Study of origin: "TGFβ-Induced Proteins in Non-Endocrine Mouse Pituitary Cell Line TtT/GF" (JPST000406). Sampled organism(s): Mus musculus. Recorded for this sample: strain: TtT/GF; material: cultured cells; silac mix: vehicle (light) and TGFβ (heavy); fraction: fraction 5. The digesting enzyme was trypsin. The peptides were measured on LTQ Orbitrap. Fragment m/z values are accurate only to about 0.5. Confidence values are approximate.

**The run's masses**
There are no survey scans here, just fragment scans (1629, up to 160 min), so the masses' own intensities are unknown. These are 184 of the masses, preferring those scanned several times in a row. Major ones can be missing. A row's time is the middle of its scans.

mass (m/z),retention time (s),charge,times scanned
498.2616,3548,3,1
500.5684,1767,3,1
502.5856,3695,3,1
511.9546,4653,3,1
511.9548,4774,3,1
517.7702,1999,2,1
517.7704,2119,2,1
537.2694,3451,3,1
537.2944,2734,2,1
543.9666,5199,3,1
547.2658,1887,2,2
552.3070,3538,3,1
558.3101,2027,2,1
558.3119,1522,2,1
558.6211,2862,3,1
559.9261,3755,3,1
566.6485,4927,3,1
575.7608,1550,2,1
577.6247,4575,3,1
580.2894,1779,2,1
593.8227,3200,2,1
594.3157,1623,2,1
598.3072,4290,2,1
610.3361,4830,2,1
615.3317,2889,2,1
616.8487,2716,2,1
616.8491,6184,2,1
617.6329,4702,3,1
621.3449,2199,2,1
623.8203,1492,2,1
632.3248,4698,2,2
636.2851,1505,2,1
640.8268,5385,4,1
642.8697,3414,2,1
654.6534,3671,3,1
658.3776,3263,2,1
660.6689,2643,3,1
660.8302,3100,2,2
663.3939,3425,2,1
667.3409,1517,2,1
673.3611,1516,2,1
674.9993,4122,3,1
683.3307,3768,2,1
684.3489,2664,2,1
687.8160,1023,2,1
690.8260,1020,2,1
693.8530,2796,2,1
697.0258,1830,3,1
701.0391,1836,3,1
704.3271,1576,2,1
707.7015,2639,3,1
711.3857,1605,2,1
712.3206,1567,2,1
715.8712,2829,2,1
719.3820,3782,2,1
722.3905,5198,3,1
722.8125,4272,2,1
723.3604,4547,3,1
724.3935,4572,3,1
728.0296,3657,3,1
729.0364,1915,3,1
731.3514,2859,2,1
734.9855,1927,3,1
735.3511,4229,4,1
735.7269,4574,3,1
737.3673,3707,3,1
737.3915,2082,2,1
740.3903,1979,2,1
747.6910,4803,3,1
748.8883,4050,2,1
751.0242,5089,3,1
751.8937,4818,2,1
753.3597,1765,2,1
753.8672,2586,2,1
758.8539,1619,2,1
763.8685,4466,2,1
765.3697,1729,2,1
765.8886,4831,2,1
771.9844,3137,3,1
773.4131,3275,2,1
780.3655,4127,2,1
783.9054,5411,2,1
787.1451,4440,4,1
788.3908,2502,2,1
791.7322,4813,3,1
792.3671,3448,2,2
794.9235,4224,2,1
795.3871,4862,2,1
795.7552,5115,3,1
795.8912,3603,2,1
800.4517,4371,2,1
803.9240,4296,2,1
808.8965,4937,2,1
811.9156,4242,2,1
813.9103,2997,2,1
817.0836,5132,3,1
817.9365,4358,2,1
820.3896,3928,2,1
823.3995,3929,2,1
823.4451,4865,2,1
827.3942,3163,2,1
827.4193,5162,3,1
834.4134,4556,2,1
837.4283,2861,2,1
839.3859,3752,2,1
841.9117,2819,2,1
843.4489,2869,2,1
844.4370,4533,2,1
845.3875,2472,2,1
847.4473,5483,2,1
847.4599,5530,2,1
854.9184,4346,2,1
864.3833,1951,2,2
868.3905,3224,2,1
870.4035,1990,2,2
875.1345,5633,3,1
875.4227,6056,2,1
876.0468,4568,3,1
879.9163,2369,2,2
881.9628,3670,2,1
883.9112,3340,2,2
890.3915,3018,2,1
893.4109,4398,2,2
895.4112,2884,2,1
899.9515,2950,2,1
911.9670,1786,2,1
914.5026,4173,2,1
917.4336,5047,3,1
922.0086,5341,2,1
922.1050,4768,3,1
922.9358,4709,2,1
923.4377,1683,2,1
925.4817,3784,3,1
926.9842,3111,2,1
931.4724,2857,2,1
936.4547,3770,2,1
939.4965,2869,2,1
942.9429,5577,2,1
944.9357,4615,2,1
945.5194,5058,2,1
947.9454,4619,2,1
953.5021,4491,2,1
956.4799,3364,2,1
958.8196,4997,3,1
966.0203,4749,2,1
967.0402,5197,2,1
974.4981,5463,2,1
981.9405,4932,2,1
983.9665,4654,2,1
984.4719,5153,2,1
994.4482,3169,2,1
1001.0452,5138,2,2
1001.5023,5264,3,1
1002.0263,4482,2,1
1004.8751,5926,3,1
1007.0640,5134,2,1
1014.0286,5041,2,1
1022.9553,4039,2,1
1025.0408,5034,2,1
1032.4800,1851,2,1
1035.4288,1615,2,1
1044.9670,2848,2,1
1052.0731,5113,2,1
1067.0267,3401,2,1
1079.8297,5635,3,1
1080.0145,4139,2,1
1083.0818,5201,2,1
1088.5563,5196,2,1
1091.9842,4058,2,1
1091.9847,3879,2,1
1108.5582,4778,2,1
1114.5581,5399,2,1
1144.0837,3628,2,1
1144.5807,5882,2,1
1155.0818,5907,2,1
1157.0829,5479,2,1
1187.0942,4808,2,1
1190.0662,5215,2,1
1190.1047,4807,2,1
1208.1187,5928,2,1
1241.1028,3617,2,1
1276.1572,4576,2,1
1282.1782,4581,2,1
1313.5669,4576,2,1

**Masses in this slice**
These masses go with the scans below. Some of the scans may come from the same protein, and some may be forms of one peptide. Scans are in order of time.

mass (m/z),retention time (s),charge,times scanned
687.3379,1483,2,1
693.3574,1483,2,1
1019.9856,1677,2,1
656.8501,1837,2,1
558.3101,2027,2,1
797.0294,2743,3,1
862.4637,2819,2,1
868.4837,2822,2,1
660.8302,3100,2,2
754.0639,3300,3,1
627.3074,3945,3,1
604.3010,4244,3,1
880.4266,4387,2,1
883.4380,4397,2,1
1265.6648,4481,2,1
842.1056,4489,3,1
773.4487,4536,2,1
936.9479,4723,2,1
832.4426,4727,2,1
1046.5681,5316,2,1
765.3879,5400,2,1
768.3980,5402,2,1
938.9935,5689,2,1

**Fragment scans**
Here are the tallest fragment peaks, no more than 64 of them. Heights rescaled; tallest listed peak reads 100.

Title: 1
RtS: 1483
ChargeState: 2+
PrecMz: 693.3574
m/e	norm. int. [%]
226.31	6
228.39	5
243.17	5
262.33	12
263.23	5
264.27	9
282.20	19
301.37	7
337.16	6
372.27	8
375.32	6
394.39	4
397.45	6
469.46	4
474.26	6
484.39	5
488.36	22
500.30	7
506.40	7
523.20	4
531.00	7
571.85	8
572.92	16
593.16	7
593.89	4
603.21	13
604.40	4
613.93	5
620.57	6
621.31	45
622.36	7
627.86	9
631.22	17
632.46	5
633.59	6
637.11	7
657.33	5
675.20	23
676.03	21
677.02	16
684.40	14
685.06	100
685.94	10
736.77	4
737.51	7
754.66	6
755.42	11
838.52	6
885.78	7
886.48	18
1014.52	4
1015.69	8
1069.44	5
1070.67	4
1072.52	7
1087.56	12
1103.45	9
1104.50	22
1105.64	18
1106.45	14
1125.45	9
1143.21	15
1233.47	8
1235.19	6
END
Shortlist:
1. NQEQMK[Label:13C(6)]PLEEK[Label:13C(6)]: 0.99
Labelled peaks: 243.17 (b2+), 282.20 (y2+), 372.27 (b3+), 488.36 (b8++), 500.30 (b4+), 603.21 (a5+ or y5-H2O+), 621.31 (y5+), 622.36 (y5+ iso1), 631.22 (b5+), 684.40 (p-H2O++), 737.51 (y6-H2O+), 755.42 (y6+), 886.48 (y7+), 1014.52 (y8+), 1087.56 (b9-NH3+), 1104.50 (b9+), 1105.64 (b9+ iso1), 1233.47 (b10+)

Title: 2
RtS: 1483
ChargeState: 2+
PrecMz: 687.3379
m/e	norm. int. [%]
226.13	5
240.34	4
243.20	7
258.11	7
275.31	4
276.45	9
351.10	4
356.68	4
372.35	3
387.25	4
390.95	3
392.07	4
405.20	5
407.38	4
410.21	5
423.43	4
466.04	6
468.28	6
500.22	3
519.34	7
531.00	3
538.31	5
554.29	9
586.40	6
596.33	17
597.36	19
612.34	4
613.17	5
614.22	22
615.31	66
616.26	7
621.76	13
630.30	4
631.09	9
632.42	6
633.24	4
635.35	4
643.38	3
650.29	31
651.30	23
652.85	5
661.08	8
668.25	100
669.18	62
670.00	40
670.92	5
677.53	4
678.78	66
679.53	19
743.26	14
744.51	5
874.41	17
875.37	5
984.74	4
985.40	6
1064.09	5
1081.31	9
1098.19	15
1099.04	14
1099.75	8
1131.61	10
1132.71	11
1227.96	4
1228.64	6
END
Compared with scan 1, the neutral mass is about 12.04 Da lighter. Recurring here: that scan's b2+ and b5+. Moved by the same mass: that scan's y6+ to 743.26, y7+ to 874.41.
Shortlist:
1. NQEQMKPLEEK: 0.99
Labelled peaks: 226.13 (b2-NH3+), 243.20 (b2+), 258.11 (y2-H2O+), 387.25 (y3-H2O+), 405.20 (y3+), 597.36 (y5-H2O+), 613.17 (b5-H2O+), 614.22 (b5-NH3+ or b10++), 615.31 (y5+), 616.26 (y5+ iso1), 630.30 (y10++), 631.09 (b5+), 743.26 (y6+), 874.41 (y7+), 875.37 (y7+ iso1), 985.40 (y8-NH3+), 1081.31 (b9-NH3+), 1131.61 (y9+)

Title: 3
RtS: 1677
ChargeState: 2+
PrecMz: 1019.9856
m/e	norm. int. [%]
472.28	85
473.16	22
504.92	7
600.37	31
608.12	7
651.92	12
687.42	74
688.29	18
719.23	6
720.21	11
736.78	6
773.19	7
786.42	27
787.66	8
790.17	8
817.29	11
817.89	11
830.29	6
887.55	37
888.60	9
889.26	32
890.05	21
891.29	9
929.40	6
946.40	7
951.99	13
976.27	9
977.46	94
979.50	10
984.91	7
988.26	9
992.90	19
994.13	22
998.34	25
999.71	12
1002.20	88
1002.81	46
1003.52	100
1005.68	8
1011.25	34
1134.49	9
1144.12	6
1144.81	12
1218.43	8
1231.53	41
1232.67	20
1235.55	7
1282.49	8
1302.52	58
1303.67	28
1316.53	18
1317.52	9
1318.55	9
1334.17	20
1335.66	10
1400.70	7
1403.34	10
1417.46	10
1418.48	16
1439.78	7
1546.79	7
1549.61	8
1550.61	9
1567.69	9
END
Shortlist:
1. FNGSSEDASQETVSKPSLR: 0.99
Labelled peaks: 472.28 (y4+), 473.16 (y4+ iso1), 600.37 (y5+), 651.92 (y12++), 687.42 (y6+), 688.29 (y6+ iso1), 719.23 (b7-H2O+), 720.21 (b7-NH3+), 786.42 (y7+), 817.89 (y15++), 887.55 (y8+), 888.60 (y8+ iso1), 889.26 (y17++), 946.40 (y18++), 1011.25 (p-H2O++), 1134.49 (b11-H2O+), 1231.53 (y11+), 1232.67 (y11+ iso1), 1235.55 (b12-H2O+), 1302.52 (y12+), 1303.67 (y12+ iso1), 1400.70 (y13-NH3+), 1546.79 (y14+), 1549.61 (b15-H2O+), 1550.61 (b15-NH3+), 1567.69 (b15+)

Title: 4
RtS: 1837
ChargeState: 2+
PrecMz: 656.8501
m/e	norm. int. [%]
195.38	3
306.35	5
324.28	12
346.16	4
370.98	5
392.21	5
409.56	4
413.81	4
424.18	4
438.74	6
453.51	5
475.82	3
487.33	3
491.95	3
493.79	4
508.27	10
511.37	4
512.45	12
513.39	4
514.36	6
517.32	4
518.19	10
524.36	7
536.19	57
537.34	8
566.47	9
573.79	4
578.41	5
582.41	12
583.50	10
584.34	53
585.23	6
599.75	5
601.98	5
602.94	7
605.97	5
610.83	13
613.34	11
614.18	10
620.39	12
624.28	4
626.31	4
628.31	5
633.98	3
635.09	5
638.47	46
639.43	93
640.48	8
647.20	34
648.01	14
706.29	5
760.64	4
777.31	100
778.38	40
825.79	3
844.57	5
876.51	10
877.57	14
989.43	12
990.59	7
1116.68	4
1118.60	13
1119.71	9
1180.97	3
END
Shortlist:
1. GHELVPLEQER[Label:13C(6)]: 0.99
Labelled peaks: 324.28 (b3+), 508.27 (a5+), 518.19 (b5-H2O+), 536.19 (b5+), 537.34 (b5+ iso1), 628.31 (y10++), 777.31 (y6+), 778.38 (y6+ iso1), 876.51 (y7+), 989.43 (y8+), 990.59 (y8+ iso1), 1118.60 (y9+), 1119.71 (y9+ iso1)

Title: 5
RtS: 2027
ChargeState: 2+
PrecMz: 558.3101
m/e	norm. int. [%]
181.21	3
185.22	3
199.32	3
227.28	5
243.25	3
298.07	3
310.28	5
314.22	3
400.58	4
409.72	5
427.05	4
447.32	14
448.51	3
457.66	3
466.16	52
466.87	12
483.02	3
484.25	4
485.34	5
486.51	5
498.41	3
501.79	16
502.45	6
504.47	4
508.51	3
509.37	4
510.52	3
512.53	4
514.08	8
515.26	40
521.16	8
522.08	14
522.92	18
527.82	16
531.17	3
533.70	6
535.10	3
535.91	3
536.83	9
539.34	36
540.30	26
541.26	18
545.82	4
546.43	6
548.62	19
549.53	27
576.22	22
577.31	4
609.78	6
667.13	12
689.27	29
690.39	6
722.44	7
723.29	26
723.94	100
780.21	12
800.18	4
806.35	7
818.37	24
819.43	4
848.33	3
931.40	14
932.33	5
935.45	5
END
Shortlist:
1. LALELEHER[Label:13C(6)]: 0.99
Labelled peaks: 181.21 (y1+), 298.07 (b3+), 409.72 (y6++), 447.32 (y3+), 448.51 (y3+ iso1), 466.16 (y7++), 501.79 (y8++), 540.30 (b5+), 549.53 (p-H2O++), 576.22 (y4+), 577.31 (y4+ iso1), 689.27 (y5+), 690.39 (y5+ iso1), 806.35 (b7+), 818.37 (y6+), 819.43 (y6+ iso1), 931.40 (y7+), 932.33 (y7+ iso1), 935.45 (b8+)

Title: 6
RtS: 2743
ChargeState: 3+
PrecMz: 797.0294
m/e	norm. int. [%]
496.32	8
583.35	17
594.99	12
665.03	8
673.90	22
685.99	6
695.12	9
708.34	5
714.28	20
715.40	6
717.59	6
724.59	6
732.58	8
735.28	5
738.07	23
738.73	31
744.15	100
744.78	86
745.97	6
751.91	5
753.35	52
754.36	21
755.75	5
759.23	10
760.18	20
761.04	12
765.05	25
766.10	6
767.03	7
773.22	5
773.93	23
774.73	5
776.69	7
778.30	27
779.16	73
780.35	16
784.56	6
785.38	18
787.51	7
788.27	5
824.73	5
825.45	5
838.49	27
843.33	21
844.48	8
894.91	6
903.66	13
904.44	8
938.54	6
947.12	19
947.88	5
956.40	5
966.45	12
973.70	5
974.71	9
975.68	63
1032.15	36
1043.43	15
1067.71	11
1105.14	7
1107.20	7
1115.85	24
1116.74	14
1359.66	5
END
Shortlist:
1. ASPALGSGHHDGSGDSLEMSSLDR[Label:13C(6)]: 0.99
Labelled peaks: 496.32 (y4+), 583.35 (y5+), 673.90 (b15++), 708.34 (b16-H2O++), 714.28 (y6+), 715.40 (y6+ iso1), 738.07 (y14++), 765.05 (b17-H2O++), 773.93 (b17++), 778.30 (b9+), 838.49 (b18++), 843.33 (y7+), 844.48 (y7+ iso1), 903.66 (y17++ or b19++), 947.12 (y18++ or b20++), 956.40 (y8+), 966.45 (y19-H2O++), 975.68 (y19++), 1032.15 (y20++), 1043.43 (y9+), 1067.71 (y21++), 1105.14 (b23++), 1115.85 (y22++), 1359.66 (y13+)

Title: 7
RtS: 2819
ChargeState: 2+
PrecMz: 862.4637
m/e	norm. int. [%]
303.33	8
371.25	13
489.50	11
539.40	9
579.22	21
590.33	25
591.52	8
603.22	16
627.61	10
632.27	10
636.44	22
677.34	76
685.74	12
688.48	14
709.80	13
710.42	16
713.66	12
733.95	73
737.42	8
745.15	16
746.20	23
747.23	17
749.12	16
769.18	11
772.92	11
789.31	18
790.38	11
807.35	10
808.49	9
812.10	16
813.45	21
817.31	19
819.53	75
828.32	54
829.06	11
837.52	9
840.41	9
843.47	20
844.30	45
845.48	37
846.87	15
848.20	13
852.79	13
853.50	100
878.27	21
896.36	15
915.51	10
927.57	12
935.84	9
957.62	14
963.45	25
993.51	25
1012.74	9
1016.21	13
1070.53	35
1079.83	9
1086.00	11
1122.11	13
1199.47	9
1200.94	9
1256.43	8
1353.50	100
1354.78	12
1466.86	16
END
Shortlist:
1. EKLPGELEPVQAAQSK: 0.99
Labelled peaks: 371.25 (b3+), 632.27 (y6+), 636.44 (b6-H2O+), 677.34 (y13++), 733.95 (y14++), 828.32 (y8+), 853.50 (p-H2O++), 878.27 (b8-H2O+), 896.36 (b8+), 957.62 (y9+), 993.51 (b9+), 1070.53 (y10+), 1199.47 (y11+), 1256.43 (y12+), 1353.50 (y13+), 1466.86 (y14+)

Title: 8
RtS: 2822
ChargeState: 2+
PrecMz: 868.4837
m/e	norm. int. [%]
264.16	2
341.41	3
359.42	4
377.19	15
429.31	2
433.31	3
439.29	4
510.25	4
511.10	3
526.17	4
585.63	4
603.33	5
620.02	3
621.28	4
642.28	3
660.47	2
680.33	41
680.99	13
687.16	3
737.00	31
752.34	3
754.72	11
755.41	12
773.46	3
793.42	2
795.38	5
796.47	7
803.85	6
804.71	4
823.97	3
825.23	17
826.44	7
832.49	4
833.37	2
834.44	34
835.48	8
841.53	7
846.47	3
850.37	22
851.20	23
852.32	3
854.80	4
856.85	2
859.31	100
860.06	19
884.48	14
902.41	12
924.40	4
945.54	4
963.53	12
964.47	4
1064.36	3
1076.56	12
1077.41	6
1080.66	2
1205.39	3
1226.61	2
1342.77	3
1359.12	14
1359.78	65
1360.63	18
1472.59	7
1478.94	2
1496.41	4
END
Shortlist:
1. EK[Label:13C(6)]LPGELEPVQAAQSK[Label:13C(6)]: 0.99
Labelled peaks: 264.16 (b2+), 377.19 (b3+), 439.29 (y4+), 510.25 (y5+), 603.33 (y11++), 621.28 (y6-NH3+), 642.28 (b6-H2O+), 660.47 (b6+), 680.33 (y13++), 737.00 (y14++), 755.41 (b7-H2O+), 773.46 (b7+), 834.44 (y8+), 835.48 (y8+ iso1), 859.31 (p-H2O++), 884.48 (b8-H2O+), 902.41 (b8+), 945.54 (y9-H2O+), 963.53 (y9+), 964.47 (y9+ iso1), 1076.56 (y10+), 1077.41 (y10+ iso1), 1080.66 (b10-H2O+), 1226.61 (b11+), 1359.78 (y13+), 1360.63 (y13+ iso1)

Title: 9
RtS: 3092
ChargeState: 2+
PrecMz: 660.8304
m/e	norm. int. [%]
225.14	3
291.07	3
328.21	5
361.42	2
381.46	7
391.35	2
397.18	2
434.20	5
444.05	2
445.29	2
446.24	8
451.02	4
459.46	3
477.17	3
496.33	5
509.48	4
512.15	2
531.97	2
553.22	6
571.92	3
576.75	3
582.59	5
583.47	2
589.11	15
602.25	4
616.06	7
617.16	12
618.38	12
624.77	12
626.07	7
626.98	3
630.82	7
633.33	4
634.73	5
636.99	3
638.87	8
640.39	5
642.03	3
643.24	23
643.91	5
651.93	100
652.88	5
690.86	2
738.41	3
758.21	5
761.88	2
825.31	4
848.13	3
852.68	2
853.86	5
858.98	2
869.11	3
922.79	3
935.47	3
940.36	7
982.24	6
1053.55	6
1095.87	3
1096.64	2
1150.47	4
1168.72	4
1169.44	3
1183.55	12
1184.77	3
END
Shortlist:
1. HSNLMLEDLDK[Label:13C(6)]: 0.99
Labelled peaks: 225.14 (b2+), 434.20 (b4-H2O+), 496.33 (y4+), 651.93 (p-H2O++), 738.41 (y6+), 825.31 (b7+), 940.36 (b8+), 1053.55 (b9+), 1150.47 (b10-H2O+), 1168.72 (b10+), 1183.55 (y10+)

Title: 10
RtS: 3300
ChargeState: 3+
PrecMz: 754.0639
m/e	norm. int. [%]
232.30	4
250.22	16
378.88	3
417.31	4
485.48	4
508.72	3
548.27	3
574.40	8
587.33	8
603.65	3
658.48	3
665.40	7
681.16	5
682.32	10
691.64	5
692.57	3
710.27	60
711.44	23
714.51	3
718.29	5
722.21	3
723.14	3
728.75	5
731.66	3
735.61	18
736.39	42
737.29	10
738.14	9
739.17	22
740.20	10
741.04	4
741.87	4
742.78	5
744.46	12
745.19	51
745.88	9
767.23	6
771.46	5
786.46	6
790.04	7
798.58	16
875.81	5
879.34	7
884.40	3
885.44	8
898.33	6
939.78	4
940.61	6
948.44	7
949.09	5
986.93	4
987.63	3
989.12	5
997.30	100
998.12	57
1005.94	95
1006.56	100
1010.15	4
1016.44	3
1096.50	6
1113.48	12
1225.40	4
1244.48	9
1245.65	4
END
Shortlist:
1. QLVAR[Label:13C(6)]PDVVEMHDVTAQDPK[Label:13C(6)]: 0.99
Labelled peaks: 250.22 (y2+), 508.72 (y9++), 665.40 (y6+), 682.32 (b12-H2O++), 786.46 (b7+), 798.58 (b14++), 879.34 (y8+), 884.40 (b16++), 885.44 (b8+), 948.44 (b17++), 997.30 (b18-H2O++ or b18-NH3++), 1005.94 (b18++), 1010.15 (y18++), 1016.44 (y9+), 1113.48 (b10+), 1244.48 (b11+), 1245.65 (b11+ iso1)

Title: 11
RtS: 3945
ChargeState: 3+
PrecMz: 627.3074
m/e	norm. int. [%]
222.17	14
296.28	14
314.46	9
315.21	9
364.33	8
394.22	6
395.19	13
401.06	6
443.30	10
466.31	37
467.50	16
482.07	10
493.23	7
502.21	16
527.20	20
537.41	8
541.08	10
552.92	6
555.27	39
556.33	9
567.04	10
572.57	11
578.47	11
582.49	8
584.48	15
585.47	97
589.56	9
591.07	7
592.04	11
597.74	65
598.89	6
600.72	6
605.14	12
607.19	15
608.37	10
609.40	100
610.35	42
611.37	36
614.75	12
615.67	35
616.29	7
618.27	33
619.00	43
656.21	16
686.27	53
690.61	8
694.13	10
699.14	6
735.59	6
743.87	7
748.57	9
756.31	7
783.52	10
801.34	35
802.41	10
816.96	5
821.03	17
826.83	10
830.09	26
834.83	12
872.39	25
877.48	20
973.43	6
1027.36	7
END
Shortlist:
1. SK[Label:13C(6)]PGAAMVEMADGYAVDR[Label:13C(6)]: 0.99
Labelled peaks: 222.17 (b2+), 296.28 (y2+), 315.21 (y5++), 395.19 (y3+), 466.31 (y4+), 493.23 (y9-H2O++), 502.21 (y9++), 567.04 (y10++), 597.74 (b12++), 616.29 (y11++), 686.27 (y6+), 801.34 (y7+), 802.41 (y7+ iso1), 821.03 (y16-H2O++), 830.09 (y16++), 872.39 (y8+), 877.48 (b9+)

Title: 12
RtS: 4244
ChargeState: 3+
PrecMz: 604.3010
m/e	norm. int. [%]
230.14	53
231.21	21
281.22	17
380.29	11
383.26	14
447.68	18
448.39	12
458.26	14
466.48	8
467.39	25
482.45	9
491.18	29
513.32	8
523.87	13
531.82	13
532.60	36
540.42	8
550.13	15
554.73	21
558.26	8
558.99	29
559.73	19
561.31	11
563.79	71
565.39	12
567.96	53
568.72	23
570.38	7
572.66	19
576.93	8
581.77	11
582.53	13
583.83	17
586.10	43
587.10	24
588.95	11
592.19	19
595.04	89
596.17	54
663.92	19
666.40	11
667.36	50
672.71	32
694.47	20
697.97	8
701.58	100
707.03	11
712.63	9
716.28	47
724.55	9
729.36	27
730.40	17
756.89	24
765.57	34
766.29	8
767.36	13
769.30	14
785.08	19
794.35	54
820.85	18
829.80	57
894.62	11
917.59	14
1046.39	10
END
Shortlist:
1. HVSIQEAESYAESVGAK[Label:13C(6)]: 0.99
Labelled peaks: 281.22 (y3+), 380.29 (y4+), 383.26 (b7++), 447.68 (b8++), 467.39 (y5+), 482.45 (b9-H2O++), 491.18 (b9++), 523.87 (y10++), 559.73 (y11++), 565.39 (b5+), 667.36 (y7+), 672.71 (b12++), 694.47 (b6+), 716.28 (b13++), 765.57 (b7+), 766.29 (b14++), 794.35 (b15++), 829.80 (b16++), 894.62 (b8+), 917.59 (y9+)

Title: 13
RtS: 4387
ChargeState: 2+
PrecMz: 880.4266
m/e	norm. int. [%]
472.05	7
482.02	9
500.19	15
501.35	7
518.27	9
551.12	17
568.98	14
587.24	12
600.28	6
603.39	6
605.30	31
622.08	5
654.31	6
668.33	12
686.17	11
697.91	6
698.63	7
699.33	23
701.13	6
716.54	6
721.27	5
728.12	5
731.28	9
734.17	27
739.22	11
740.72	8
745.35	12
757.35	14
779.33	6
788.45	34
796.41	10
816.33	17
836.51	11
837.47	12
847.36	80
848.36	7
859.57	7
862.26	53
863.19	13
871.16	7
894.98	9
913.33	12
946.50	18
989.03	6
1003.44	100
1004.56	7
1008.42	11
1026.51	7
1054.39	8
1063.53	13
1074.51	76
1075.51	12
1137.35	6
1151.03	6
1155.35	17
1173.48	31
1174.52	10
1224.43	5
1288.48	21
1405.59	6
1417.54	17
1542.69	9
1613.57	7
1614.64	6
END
Shortlist:
1. SPSAEDVAGVLESYHAK: 0.99
Labelled peaks: 472.05 (b5+), 500.19 (y4-H2O+), 518.27 (y4+), 568.98 (b6-H2O+), 605.30 (y5+), 668.33 (b7-H2O+), 686.17 (b7+), 734.17 (y6+), 739.22 (b8-H2O+), 757.35 (b8+), 779.33 (y15-H2O++), 788.45 (y15++), 796.41 (b9-H2O+), 847.36 (y7+), 848.36 (y7+ iso1), 913.33 (b10+), 946.50 (y8+), 1003.44 (y9+), 1004.56 (y9+ iso1), 1008.42 (b11-H2O+), 1026.51 (b11+), 1074.51 (y10+), 1075.51 (y10+ iso1), 1137.35 (b12-H2O+), 1155.35 (b12+), 1173.48 (y11+), 1174.52 (y11+ iso1), 1224.43 (b13-H2O+), 1288.48 (y12+), 1405.59 (b14+), 1417.54 (y13+), 1542.69 (b15+), 1613.57 (b16+), 1614.64 (b16+ iso1)

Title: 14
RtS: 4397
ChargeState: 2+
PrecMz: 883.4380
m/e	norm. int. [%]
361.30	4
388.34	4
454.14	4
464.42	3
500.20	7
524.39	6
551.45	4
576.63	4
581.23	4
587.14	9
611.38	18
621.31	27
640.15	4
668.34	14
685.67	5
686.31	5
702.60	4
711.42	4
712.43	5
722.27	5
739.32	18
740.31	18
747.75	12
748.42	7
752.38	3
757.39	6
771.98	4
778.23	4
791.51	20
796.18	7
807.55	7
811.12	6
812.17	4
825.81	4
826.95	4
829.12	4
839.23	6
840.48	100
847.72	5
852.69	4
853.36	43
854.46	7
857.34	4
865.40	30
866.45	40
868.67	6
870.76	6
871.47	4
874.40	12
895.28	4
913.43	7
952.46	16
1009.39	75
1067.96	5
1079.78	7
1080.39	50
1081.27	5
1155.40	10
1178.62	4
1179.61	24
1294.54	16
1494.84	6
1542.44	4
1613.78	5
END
Relative to scan 13, this peptide measures about 6.02 Da heavier. The peaks in common include that scan's b7+, b8+, b10+, b12+, b15+ and b16+. Moved by the same mass: that scan's y4+ to 524.39, y5+ to 611.38, y6+ to 740.31, y7+ to 853.36, y8+ to 952.46.
Shortlist:
1. SPSAEDVAGVLESYHAK[Label:13C(6)]: 0.99
Labelled peaks: 361.30 (y3+), 454.14 (b5-H2O+), 524.39 (y4+), 587.14 (b6+), 611.38 (y5+), 668.34 (b7-H2O+), 686.31 (b7+), 712.43 (y13++), 722.27 (y6-H2O+), 739.32 (b8-H2O+), 740.31 (y6+), 747.75 (y14++), 757.39 (b8+), 791.51 (y15++), 796.18 (b9-H2O+), 853.36 (y7+), 854.46 (y7+ iso1), 874.40 (p-H2O++), 895.28 (b10-H2O+), 913.43 (b10+), 952.46 (y8+), 1009.39 (y9+), 1080.39 (y10+), 1081.27 (y10+ iso1), 1155.40 (b12+), 1179.61 (y11+), 1294.54 (y12+), 1494.84 (y14+), 1542.44 (b15+), 1613.78 (b16+)

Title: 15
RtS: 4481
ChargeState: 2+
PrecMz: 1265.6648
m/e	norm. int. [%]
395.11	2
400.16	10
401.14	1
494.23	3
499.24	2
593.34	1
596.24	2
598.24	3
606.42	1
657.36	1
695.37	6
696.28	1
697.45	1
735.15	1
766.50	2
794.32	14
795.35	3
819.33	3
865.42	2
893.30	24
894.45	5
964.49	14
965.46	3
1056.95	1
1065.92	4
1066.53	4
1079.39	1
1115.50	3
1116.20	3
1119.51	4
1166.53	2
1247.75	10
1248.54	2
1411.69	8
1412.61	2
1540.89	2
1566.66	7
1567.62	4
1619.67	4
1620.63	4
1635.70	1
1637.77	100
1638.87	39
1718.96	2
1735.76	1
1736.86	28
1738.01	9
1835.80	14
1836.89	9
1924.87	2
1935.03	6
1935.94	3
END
Shortlist:
1. YHVPVVVVPEGSTSDTQEQAILR[Label:13C(6)]: 0.99
Labelled peaks: 400.16 (b3+), 401.14 (b3+ iso1), 596.24 (b5+), 606.42 (y5+), 695.37 (b6+), 696.28 (b6+ iso1), 794.32 (b7+), 795.35 (b7+ iso1), 819.33 (y15++), 893.30 (b8+), 894.45 (b8+ iso1), 964.49 (y8+), 965.46 (y8+ iso1), 1065.92 (y20++), 1115.50 (y21++), 1119.51 (b10+), 1166.53 (y10+), 1411.69 (y13+), 1412.61 (y13+ iso1), 1566.66 (b15+), 1567.62 (b15+ iso1), 1619.67 (y15-H2O+), 1620.63 (y15-H2O+ iso1), 1637.77 (y15+), 1638.87 (y15+ iso1), 1736.86 (y16+), 1738.01 (y16+ iso1), 1835.80 (y17+), 1836.89 (y17+ iso1), 1924.87 (b18+), 1935.03 (y18+), 1935.94 (y18+ iso1)

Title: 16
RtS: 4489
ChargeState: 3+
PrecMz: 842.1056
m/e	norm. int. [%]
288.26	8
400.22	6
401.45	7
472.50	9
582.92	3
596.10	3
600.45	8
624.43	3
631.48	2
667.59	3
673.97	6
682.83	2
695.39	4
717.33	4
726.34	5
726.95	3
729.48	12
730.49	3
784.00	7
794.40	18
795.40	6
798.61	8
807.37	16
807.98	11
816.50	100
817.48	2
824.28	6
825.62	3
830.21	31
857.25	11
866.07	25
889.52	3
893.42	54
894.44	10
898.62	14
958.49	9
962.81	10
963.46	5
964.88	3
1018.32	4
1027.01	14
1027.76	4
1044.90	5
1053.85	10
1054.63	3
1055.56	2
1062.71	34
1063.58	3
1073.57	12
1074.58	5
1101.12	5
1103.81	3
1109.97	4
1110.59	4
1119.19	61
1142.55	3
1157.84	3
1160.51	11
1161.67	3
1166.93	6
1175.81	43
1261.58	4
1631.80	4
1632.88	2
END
Compared with scan 15, the neutral mass is about 6.02 Da lighter. Shared peaks include that scan's b3+, b6+, b7+ and b8+. Shifted by that mass, divided by the ion's charge: scan 15's y5+ to 600.45, y8+ to 958.49, y10+ to 1160.51, y15+ to 1631.80, y15++ to 816.50.
Shortlist:
1. YHVPVVVVPEGSTSDTQEQAILR: 0.99
Labelled peaks: 288.26 (y2+), 400.22 (b3+), 401.45 (y3+), 472.50 (y4+), 600.45 (y5+), 631.48 (y11++), 673.97 (b13-H2O++), 682.83 (b13++), 695.39 (b6+), 717.33 (b14-H2O++), 726.34 (b14++), 729.48 (y6+), 730.49 (y6+ iso1), 784.00 (b15++), 794.40 (b7+), 795.40 (b7+ iso1), 807.37 (y15-H2O++), 816.50 (y15++), 857.25 (y7+ or y16-H2O++), 866.07 (y16++), 889.52 (b17-H2O++), 893.42 (b8+), 894.44 (b8+ iso1), 898.62 (b17++), 958.49 (y8+), 962.81 (b18++), 964.88 (y18++), 1027.01 (b19++), 1062.71 (b20++), 1073.57 (y9+), 1074.58 (y9+ iso1), 1119.19 (b21++), 1142.55 (y10-H2O+), 1160.51 (y10+), 1161.67 (y10+ iso1), 1175.81 (b22++), 1261.58 (y11+), 1631.80 (y15+), 1632.88 (y15+ iso1)

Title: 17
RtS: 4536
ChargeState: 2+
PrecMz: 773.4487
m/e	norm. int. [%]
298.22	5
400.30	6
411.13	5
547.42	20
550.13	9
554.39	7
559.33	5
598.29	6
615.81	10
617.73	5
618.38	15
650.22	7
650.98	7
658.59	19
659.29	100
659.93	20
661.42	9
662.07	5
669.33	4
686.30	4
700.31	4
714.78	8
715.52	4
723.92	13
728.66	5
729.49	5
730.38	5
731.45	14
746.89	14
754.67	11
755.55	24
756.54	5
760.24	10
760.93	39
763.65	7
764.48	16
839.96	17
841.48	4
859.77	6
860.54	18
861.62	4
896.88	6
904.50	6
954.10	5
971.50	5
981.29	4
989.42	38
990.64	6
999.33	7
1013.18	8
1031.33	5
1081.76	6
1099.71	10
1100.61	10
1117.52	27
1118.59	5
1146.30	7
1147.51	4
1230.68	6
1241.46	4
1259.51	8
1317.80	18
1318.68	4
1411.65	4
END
Shortlist:
1. VESLQEEIAFLK[Label:13C(6)]K[Label:13C(6)]: 0.99
Labelled peaks: 298.22 (b3-H2O+), 400.30 (y3+), 411.13 (b4-H2O+), 547.42 (y4+), 559.33 (y9++), 615.81 (y10++), 618.38 (y5+), 659.29 (y11++), 669.33 (b6-NH3+), 686.30 (b6+), 723.92 (y12++), 731.45 (y6+), 764.48 (p-H2O++), 860.54 (y7+), 861.62 (y7+ iso1), 981.29 (b9-H2O+), 989.42 (y8+), 999.33 (b9+), 1099.71 (y9-H2O+), 1117.52 (y9+), 1230.68 (y10+), 1241.46 (b11-H2O+), 1259.51 (b11+), 1317.80 (y11+), 1318.68 (y11+ iso1)

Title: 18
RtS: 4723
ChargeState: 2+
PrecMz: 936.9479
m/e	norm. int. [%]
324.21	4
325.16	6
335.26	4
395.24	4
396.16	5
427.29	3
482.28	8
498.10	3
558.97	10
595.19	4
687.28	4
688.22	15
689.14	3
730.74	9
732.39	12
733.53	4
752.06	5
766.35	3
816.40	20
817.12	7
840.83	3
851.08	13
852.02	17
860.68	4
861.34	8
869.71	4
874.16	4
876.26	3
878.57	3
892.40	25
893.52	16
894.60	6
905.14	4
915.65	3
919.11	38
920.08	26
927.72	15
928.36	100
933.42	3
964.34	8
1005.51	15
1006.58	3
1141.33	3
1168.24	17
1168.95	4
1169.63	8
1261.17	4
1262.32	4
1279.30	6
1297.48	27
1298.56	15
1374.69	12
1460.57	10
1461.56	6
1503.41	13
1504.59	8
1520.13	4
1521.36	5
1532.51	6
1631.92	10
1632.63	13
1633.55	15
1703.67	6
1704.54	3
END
Shortlist:
1. QNVAYEYLC[Carbamidomethyl]HLEEAK[Label:13C(6)]: 0.99
Labelled peaks: 324.21 (b3-H2O+), 325.16 (b3-NH3+), 335.26 (y3-H2O+), 395.24 (b4-H2O+), 396.16 (b4-NH3+), 482.28 (y4+), 558.97 (b5-NH3+), 595.19 (y5+), 687.28 (b6-H2O+), 688.22 (b6-NH3+), 689.14 (b6-NH3+ iso1), 730.74 (y11++), 732.39 (y6+), 733.53 (y6+ iso1), 766.35 (y12++), 816.40 (y13++ or b13-H2O++), 892.40 (y7+), 893.52 (y7+ iso1), 928.36 (p-H2O++), 964.34 (b8-NH3+), 1005.51 (y8+), 1006.58 (y8+ iso1), 1141.33 (b9+), 1168.24 (y9+), 1297.48 (y10+), 1298.56 (y10+ iso1), 1374.69 (b11-NH3+), 1460.57 (y11+), 1461.56 (y11+ iso1), 1503.41 (b12-NH3+), 1504.59 (b12-NH3+ iso1), 1632.63 (b13-NH3+), 1633.55 (b13-NH3+ iso1), 1703.67 (b14-NH3+), 1704.54 (b14-NH3+ iso1)

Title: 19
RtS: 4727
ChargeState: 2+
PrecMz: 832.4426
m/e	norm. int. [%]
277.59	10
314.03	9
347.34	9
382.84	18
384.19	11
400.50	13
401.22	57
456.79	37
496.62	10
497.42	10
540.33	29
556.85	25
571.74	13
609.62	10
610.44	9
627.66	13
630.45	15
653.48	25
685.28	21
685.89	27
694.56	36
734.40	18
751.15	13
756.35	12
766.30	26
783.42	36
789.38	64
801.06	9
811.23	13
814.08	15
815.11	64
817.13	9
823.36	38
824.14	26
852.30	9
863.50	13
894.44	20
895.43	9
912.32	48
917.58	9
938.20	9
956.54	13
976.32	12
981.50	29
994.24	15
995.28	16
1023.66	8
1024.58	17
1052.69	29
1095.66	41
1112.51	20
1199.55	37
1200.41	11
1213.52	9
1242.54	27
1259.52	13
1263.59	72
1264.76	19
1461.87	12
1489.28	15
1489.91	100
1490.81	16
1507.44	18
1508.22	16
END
Shortlist:
1. YLQFAEELIRPER: 0.99
Labelled peaks: 384.19 (y3-NH3+), 401.22 (y3+), 456.79 (y7++), 556.85 (y9++), 630.45 (y10++), 694.56 (y11++), 734.40 (b6-H2O+), 751.15 (y12++), 766.30 (y6-NH3+), 783.42 (y6+), 823.36 (p-H2O++), 894.44 (y7-H2O+), 895.43 (y7-H2O+ iso1), 912.32 (y7+), 976.32 (b8-H2O+), 994.24 (b8+), 1112.51 (y9+), 1242.54 (y10-NH3+), 1259.52 (y10+), 1263.59 (b10+), 1264.76 (b10+ iso1), 1489.91 (b12+), 1490.81 (b12+ iso1)

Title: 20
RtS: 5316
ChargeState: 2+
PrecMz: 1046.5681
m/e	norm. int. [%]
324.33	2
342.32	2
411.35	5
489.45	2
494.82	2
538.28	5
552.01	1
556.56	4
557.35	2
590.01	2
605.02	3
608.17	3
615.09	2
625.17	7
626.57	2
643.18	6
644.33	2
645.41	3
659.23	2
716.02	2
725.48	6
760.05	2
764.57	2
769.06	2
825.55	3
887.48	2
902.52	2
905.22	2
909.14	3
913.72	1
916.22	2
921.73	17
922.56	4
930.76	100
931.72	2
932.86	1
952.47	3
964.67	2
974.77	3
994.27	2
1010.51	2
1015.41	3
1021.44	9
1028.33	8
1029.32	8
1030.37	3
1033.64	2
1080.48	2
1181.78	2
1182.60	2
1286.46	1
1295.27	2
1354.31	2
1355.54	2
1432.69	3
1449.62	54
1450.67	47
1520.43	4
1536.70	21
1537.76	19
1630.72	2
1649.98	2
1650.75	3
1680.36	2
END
Shortlist:
1. TMPILSPGNTQTLTELELK[Label:13C(6)]: 0.99
Labelled peaks: 538.28 (b5-H2O+), 625.17 (b6-H2O+), 643.18 (b6+), 644.33 (b6+ iso1), 725.48 (y13++), 825.55 (y15++), 921.73 (y17-H2O++), 930.76 (y17++), 952.47 (y8+), 1080.48 (y9+), 1432.69 (y13-NH3+), 1449.62 (y13+), 1450.67 (y13+ iso1), 1536.70 (y14+), 1537.76 (y14+ iso1), 1649.98 (y15+)

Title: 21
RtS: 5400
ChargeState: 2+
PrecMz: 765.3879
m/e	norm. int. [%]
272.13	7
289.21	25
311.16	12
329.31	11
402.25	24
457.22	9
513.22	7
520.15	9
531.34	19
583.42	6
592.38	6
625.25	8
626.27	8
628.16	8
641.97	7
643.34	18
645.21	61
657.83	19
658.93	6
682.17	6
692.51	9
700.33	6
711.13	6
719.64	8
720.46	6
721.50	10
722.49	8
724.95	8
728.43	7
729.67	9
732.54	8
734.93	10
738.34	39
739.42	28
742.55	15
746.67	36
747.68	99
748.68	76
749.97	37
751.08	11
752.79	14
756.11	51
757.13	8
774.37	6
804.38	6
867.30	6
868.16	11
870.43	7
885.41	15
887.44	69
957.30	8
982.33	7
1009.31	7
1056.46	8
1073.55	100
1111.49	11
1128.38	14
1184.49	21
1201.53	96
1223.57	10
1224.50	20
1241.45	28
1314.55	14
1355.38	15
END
Shortlist:
1. NTIQWLENELNR: 0.99
Labelled peaks: 272.13 (y2-NH3+), 289.21 (y2+), 311.16 (b3-H2O+), 329.31 (b3+), 402.25 (y3+), 457.22 (b4+), 513.22 (y4-H2O+), 531.34 (y4+), 592.38 (y9-H2O++), 625.25 (b5-H2O+), 626.27 (b5-NH3+), 628.16 (y5-NH3+), 643.34 (b5+), 645.21 (y5+), 657.83 (y10++), 728.43 (a6+), 738.34 (b6-H2O+), 774.37 (y6+), 867.30 (b7-H2O+), 870.43 (y7-NH3+), 885.41 (b7+), 887.44 (y7+), 982.33 (b8-NH3+), 1056.46 (y8-NH3+), 1073.55 (y8+), 1111.49 (b9-NH3+), 1128.38 (b9+), 1184.49 (y9-NH3+), 1201.53 (y9+), 1223.57 (b10-H2O+), 1224.50 (b10-NH3+), 1241.45 (b10+), 1314.55 (y10+), 1355.38 (b11+)

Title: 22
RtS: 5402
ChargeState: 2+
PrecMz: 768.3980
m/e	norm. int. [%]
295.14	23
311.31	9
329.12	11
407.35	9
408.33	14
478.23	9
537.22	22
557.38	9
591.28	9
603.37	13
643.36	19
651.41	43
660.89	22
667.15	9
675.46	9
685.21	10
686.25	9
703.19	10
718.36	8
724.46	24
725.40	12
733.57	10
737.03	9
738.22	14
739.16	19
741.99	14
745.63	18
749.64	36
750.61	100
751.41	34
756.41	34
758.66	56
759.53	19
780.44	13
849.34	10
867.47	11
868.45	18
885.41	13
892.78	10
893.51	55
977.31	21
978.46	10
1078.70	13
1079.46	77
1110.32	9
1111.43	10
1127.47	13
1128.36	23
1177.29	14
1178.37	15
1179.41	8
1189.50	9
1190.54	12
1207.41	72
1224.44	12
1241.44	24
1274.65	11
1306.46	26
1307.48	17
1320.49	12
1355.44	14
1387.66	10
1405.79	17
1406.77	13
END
Relative to scan 21, the neutral mass is about 6.02 Da heavier. Recurring here: that scan's b3+, b5+, b7+, b9+, b10+ and b11+. Shifted by that mass: that scan's y2+ to 295.14, y3+ to 408.33, y4+ to 537.22, y5+ to 651.41, y6+ to 780.44.
Shortlist:
1. NTIQWLENELNR[Label:13C(6)]: 0.99
Labelled peaks: 295.14 (y2+), 329.12 (b3+), 408.33 (y3+), 537.22 (y4+), 643.36 (b5+), 651.41 (y5+), 660.89 (y10++), 738.22 (b6-H2O+), 756.41 (b6+), 780.44 (y6+), 867.47 (b7-H2O+), 868.45 (b7-NH3+), 885.41 (b7+), 893.51 (y7+), 1079.46 (y8+), 1110.32 (b9-H2O+), 1111.43 (b9-NH3+), 1128.36 (b9+), 1189.50 (y9-H2O+), 1190.54 (y9-NH3+), 1207.41 (y9+), 1224.44 (b10-NH3+), 1241.44 (b10+), 1320.49 (y10+), 1355.44 (b11+)

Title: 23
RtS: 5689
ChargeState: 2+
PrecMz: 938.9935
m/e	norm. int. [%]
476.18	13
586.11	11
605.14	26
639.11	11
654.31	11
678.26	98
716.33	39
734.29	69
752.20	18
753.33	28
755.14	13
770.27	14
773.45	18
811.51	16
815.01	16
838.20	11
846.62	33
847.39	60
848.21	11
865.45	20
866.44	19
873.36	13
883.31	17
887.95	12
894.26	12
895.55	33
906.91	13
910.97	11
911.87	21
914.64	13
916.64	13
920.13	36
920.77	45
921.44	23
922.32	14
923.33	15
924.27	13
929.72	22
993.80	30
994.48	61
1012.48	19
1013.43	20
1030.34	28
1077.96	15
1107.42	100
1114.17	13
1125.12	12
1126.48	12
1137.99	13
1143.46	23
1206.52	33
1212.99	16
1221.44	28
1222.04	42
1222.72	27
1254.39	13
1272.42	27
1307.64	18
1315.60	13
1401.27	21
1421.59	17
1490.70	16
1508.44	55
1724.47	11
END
Shortlist:
1. LAAISNTVLFLEEYC[Carbamidomethyl]K[Label:13C(6)]: 0.99
Labelled peaks: 476.18 (y3+), 605.14 (y4+), 654.31 (b7-NH3+ or y10++), 734.29 (y5+), 752.20 (b8-H2O+), 753.33 (b8-NH3+), 770.27 (b8+), 811.51 (y13++), 846.62 (y14++), 847.39 (y6+), 848.21 (y6+ iso1), 865.45 (b9-H2O+), 883.31 (b9+), 929.72 (p-H2O++), 994.48 (y7+), 1012.48 (b10-H2O+), 1013.43 (b10-NH3+), 1030.34 (b10+), 1107.42 (y8+), 1126.48 (b11-NH3+), 1143.46 (b11+), 1206.52 (y9+), 1272.42 (b12+), 1307.64 (y10+), 1421.59 (y11+), 1490.70 (y12-H2O+), 1508.44 (y12+)

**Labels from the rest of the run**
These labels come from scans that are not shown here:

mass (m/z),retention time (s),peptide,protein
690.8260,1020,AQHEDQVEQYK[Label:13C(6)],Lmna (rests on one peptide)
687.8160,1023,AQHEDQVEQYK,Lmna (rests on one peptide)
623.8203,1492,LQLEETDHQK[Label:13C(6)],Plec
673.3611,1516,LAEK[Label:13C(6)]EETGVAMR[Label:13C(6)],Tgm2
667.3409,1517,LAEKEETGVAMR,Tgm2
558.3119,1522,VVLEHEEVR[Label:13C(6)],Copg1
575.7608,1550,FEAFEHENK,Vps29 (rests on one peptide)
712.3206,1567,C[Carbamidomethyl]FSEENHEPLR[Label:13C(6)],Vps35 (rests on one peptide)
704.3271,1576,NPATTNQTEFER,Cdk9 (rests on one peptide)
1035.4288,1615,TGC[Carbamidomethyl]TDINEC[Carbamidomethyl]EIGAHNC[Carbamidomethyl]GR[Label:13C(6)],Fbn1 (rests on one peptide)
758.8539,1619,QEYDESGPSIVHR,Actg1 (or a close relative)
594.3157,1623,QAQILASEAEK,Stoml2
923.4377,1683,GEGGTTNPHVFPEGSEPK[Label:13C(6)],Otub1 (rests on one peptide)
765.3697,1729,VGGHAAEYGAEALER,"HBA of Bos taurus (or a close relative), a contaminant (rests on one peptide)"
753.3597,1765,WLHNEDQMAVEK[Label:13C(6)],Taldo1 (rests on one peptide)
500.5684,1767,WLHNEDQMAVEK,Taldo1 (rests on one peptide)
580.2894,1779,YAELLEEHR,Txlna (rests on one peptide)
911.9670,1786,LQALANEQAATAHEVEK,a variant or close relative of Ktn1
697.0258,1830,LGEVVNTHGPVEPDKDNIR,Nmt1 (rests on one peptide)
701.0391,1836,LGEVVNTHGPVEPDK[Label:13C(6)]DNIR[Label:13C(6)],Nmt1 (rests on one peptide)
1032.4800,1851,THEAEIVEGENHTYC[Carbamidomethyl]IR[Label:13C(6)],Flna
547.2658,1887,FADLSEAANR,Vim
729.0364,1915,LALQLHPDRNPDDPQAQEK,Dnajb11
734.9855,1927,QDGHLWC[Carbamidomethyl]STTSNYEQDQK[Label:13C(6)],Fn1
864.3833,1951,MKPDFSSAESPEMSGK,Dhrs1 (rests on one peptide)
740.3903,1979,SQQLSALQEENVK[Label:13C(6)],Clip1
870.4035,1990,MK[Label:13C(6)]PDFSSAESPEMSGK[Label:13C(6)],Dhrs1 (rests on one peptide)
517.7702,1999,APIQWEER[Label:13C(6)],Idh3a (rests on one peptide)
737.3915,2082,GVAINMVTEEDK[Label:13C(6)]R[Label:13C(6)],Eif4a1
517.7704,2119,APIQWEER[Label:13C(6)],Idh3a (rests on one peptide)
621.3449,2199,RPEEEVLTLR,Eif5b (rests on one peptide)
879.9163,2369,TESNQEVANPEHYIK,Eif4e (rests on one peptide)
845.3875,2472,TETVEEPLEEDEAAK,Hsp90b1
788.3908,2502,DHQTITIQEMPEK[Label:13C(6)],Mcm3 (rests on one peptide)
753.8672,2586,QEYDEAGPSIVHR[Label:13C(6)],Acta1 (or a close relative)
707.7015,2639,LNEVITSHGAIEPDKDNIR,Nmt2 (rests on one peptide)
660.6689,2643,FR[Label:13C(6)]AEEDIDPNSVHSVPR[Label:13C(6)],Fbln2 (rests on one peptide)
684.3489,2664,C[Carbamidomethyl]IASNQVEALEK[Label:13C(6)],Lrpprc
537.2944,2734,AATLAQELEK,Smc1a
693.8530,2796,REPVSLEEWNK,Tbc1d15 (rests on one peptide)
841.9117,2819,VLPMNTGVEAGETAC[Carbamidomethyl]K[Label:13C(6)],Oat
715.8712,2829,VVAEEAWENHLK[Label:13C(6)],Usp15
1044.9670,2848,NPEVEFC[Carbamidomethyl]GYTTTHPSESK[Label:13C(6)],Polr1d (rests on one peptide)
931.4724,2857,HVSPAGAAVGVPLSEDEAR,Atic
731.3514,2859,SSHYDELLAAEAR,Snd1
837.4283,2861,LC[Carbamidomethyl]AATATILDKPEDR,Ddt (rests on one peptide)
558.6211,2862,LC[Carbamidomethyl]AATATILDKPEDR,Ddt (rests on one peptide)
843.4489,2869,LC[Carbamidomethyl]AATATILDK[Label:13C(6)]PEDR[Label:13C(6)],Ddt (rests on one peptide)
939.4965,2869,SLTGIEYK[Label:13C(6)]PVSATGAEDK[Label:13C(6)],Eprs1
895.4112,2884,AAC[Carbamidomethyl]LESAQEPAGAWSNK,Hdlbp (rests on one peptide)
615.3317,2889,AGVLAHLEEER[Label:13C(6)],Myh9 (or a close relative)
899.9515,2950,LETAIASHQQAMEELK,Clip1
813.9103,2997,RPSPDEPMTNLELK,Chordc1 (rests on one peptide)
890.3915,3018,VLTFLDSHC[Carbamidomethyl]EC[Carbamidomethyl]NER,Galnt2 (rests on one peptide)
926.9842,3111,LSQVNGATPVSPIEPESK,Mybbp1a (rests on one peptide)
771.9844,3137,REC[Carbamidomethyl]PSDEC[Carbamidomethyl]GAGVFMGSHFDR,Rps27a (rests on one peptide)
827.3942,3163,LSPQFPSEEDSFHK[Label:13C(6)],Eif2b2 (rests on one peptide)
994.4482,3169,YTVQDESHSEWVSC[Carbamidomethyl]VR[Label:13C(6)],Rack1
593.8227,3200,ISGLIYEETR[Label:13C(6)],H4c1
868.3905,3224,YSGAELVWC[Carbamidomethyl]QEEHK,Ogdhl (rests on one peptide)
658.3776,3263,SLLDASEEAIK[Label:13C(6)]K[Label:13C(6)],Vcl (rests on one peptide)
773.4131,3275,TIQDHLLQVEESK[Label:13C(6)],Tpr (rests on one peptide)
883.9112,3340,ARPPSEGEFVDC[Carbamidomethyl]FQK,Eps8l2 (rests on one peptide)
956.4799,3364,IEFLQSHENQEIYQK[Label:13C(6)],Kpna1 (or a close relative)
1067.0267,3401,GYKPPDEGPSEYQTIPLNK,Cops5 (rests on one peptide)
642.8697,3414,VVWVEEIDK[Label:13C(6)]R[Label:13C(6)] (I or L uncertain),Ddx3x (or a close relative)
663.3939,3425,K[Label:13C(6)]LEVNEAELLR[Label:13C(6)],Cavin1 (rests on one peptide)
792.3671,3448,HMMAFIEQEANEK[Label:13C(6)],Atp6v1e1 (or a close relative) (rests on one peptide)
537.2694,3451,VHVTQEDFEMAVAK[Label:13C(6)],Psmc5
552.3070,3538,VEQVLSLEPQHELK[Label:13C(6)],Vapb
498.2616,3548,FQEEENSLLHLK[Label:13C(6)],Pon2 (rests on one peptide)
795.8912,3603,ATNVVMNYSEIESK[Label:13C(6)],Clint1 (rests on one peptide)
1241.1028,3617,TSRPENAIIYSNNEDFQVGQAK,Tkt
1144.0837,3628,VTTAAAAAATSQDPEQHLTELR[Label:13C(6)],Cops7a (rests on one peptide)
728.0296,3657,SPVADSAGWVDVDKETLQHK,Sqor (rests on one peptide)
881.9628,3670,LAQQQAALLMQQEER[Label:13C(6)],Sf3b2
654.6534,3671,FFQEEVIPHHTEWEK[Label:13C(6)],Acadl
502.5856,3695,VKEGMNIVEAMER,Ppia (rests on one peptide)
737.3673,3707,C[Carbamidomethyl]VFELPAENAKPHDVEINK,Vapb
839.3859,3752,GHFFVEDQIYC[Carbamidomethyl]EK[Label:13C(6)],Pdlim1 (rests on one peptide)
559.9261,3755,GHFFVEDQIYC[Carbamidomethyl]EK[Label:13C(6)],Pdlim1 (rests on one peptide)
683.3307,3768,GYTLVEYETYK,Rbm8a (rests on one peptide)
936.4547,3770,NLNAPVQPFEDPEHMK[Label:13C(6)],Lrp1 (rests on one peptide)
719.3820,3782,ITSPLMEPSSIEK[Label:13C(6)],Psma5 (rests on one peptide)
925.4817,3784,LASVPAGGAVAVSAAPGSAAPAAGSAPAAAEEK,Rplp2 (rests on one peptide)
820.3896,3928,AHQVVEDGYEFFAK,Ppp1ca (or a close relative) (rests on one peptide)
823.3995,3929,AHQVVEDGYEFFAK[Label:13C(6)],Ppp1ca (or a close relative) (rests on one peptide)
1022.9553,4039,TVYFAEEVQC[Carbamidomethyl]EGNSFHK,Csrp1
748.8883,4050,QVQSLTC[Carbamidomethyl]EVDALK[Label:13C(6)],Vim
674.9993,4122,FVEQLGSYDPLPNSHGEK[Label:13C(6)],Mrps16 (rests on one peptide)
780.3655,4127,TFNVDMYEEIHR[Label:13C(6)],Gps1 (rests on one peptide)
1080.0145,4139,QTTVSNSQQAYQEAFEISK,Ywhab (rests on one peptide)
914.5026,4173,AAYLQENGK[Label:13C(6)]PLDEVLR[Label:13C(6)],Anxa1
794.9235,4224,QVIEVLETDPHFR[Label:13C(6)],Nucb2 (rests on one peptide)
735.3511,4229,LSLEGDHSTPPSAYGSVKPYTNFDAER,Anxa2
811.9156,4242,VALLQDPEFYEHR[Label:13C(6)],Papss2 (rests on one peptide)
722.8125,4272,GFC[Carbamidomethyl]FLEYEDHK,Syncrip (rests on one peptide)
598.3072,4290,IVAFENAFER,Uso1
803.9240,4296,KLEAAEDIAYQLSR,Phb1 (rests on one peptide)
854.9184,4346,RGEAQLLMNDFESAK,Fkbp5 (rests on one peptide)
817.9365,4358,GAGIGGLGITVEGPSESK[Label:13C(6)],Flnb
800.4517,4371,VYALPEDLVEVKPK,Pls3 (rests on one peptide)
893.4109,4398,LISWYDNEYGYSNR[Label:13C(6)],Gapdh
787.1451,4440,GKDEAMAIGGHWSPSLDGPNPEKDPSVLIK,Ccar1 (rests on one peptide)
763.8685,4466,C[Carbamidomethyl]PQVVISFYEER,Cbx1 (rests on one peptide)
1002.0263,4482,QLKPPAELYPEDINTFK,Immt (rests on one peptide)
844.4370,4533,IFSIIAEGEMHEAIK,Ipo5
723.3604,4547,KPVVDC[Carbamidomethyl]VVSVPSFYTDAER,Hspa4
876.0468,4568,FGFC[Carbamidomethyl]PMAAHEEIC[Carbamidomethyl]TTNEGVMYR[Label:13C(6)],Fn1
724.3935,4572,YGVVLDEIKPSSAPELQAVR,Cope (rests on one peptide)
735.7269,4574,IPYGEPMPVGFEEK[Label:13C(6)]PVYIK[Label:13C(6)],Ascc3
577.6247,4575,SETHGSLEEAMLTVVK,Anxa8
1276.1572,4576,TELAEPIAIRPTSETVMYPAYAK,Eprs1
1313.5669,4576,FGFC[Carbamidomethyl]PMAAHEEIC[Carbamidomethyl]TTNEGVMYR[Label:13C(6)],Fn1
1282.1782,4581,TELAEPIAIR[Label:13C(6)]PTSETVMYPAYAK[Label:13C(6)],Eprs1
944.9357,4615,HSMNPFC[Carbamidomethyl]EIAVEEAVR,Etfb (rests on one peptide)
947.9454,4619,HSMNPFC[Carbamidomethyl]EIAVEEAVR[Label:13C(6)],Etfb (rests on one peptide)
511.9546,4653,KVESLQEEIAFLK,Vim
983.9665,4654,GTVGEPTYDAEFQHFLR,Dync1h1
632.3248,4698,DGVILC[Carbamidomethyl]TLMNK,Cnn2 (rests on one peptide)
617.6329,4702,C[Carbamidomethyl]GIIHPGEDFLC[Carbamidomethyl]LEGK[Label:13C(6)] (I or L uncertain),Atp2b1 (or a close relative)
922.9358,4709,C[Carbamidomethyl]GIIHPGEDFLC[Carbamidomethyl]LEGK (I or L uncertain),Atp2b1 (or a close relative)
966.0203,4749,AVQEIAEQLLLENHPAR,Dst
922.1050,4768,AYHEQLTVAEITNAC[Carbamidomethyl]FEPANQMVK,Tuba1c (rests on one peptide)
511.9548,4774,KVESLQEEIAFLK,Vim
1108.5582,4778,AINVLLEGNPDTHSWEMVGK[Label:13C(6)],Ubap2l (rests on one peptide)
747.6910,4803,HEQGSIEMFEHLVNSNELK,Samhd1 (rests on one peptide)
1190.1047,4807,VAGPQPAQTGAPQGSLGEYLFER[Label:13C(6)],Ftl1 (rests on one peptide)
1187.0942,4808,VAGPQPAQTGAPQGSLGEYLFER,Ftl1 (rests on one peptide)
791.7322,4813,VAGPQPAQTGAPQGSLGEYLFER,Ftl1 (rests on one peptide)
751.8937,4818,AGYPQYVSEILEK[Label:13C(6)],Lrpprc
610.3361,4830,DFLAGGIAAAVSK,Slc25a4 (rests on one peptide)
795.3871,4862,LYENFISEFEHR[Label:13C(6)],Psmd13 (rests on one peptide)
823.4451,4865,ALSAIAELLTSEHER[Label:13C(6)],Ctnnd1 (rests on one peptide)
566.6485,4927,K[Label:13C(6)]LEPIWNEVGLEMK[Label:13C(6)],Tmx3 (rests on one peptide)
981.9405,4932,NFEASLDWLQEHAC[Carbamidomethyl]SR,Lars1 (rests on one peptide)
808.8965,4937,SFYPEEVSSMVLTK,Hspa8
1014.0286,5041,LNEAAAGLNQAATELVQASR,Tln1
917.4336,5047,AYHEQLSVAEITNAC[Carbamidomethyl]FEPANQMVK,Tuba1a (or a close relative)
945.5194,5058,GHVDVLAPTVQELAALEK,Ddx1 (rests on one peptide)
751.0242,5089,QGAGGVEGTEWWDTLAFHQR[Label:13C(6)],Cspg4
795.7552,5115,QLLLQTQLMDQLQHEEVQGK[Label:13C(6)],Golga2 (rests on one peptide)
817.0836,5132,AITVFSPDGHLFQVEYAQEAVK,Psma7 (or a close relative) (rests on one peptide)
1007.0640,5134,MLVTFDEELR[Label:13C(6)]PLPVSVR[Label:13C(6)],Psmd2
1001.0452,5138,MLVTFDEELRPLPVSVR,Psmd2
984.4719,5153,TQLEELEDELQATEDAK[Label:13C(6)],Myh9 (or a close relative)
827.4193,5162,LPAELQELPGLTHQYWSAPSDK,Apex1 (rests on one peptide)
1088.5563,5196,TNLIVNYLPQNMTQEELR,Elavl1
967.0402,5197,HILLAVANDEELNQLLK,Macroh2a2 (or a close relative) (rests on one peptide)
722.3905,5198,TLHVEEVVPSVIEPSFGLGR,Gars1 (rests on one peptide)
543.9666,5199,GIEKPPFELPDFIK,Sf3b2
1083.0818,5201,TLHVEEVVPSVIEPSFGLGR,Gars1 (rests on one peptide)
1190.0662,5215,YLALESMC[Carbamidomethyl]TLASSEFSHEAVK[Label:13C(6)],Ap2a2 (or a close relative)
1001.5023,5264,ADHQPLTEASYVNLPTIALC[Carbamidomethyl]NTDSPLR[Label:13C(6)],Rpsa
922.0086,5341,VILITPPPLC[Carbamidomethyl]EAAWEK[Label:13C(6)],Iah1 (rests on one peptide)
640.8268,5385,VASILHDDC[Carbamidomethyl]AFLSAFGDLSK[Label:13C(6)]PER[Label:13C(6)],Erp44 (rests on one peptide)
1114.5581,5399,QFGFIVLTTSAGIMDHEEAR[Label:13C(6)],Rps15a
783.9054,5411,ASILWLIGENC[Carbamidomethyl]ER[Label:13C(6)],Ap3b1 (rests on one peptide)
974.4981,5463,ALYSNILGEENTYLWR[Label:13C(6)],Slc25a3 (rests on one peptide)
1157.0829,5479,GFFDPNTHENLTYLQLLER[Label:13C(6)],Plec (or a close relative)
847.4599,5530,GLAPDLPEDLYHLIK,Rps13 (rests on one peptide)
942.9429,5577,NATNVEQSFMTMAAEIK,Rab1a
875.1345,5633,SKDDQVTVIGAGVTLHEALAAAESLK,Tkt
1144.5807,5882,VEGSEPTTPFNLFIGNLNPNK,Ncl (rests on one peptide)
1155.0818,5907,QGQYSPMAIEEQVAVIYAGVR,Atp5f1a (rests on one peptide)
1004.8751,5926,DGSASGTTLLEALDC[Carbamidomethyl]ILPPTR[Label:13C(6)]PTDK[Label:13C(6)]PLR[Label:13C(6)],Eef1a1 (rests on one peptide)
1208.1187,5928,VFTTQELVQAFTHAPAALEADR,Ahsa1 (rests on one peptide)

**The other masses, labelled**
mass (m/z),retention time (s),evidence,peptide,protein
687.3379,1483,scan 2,NQEQMKPLEEK,Psmc1
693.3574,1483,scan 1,NQEQMK[Label:13C(6)]PLEEK[Label:13C(6)],Psmc1
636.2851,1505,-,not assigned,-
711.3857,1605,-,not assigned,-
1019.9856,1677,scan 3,FNGSSEDASQETVSKPSLR,Mcm6
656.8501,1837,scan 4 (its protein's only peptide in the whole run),GHELVPLEQER[Label:13C(6)],Trim47 (rests on one peptide)
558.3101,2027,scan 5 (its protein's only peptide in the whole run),LALELEHER[Label:13C(6)],Golga3 (rests on one peptide)
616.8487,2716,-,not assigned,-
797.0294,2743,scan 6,ASPALGSGHHDGSGDSLEMSSLDR[Label:13C(6)],Tomm70
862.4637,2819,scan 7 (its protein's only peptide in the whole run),EKLPGELEPVQAAQSK,Eif3g (rests on one peptide)
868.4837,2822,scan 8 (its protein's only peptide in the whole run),EK[Label:13C(6)]LPGELEPVQAAQSK[Label:13C(6)],Eif3g (rests on one peptide)
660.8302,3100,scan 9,HSNLMLEDLDK[Label:13C(6)],Epb41l2 (or a close relative)
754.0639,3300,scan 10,QLVAR[Label:13C(6)]PDVVEMHDVTAQDPK[Label:13C(6)],Sf3b2
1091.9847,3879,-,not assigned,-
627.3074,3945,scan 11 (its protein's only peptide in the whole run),SK[Label:13C(6)]PGAAMVEMADGYAVDR[Label:13C(6)],Hnrnpl (rests on one peptide)
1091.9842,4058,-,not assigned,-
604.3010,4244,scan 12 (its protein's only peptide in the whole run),HVSIQEAESYAESVGAK[Label:13C(6)],Rab21 (rests on one peptide)
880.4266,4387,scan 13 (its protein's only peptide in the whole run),SPSAEDVAGVLESYHAK,Hibch (rests on one peptide)
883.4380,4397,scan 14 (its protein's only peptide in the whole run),SPSAEDVAGVLESYHAK[Label:13C(6)],Hibch (rests on one peptide)
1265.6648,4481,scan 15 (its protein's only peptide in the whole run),YHVPVVVVPEGSTSDTQEQAILR[Label:13C(6)],Rpn2 (rests on one peptide)
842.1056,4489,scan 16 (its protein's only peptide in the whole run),YHVPVVVVPEGSTSDTQEQAILR,Rpn2 (rests on one peptide)
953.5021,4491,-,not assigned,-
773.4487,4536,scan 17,VESLQEEIAFLK[Label:13C(6)]K[Label:13C(6)],Vim
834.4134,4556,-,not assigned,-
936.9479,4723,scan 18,QNVAYEYLC[Carbamidomethyl]HLEEAK[Label:13C(6)],Iqgap1
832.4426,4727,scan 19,YLQFAEELIRPER,Mcm6
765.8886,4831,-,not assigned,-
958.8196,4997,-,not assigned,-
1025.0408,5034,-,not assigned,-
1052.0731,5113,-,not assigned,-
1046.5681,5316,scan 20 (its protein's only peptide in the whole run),TMPILSPGNTQTLTELELK[Label:13C(6)],Nup85 (rests on one peptide)
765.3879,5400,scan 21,NTIQWLENELNR,Kif5b
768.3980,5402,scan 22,NTIQWLENELNR[Label:13C(6)],Kif5b
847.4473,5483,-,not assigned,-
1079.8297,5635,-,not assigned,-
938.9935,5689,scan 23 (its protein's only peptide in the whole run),LAAISNTVLFLEEYC[Carbamidomethyl]K[Label:13C(6)],Trim16 (rests on one peptide)
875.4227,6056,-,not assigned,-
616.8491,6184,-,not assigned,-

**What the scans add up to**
- Scans 3 and 19: 2 peptides of DNA replication licensing factor MCM6 (Mcm6, P97311). These scans cover residues 46-58 and 696-714 of its 821 residues.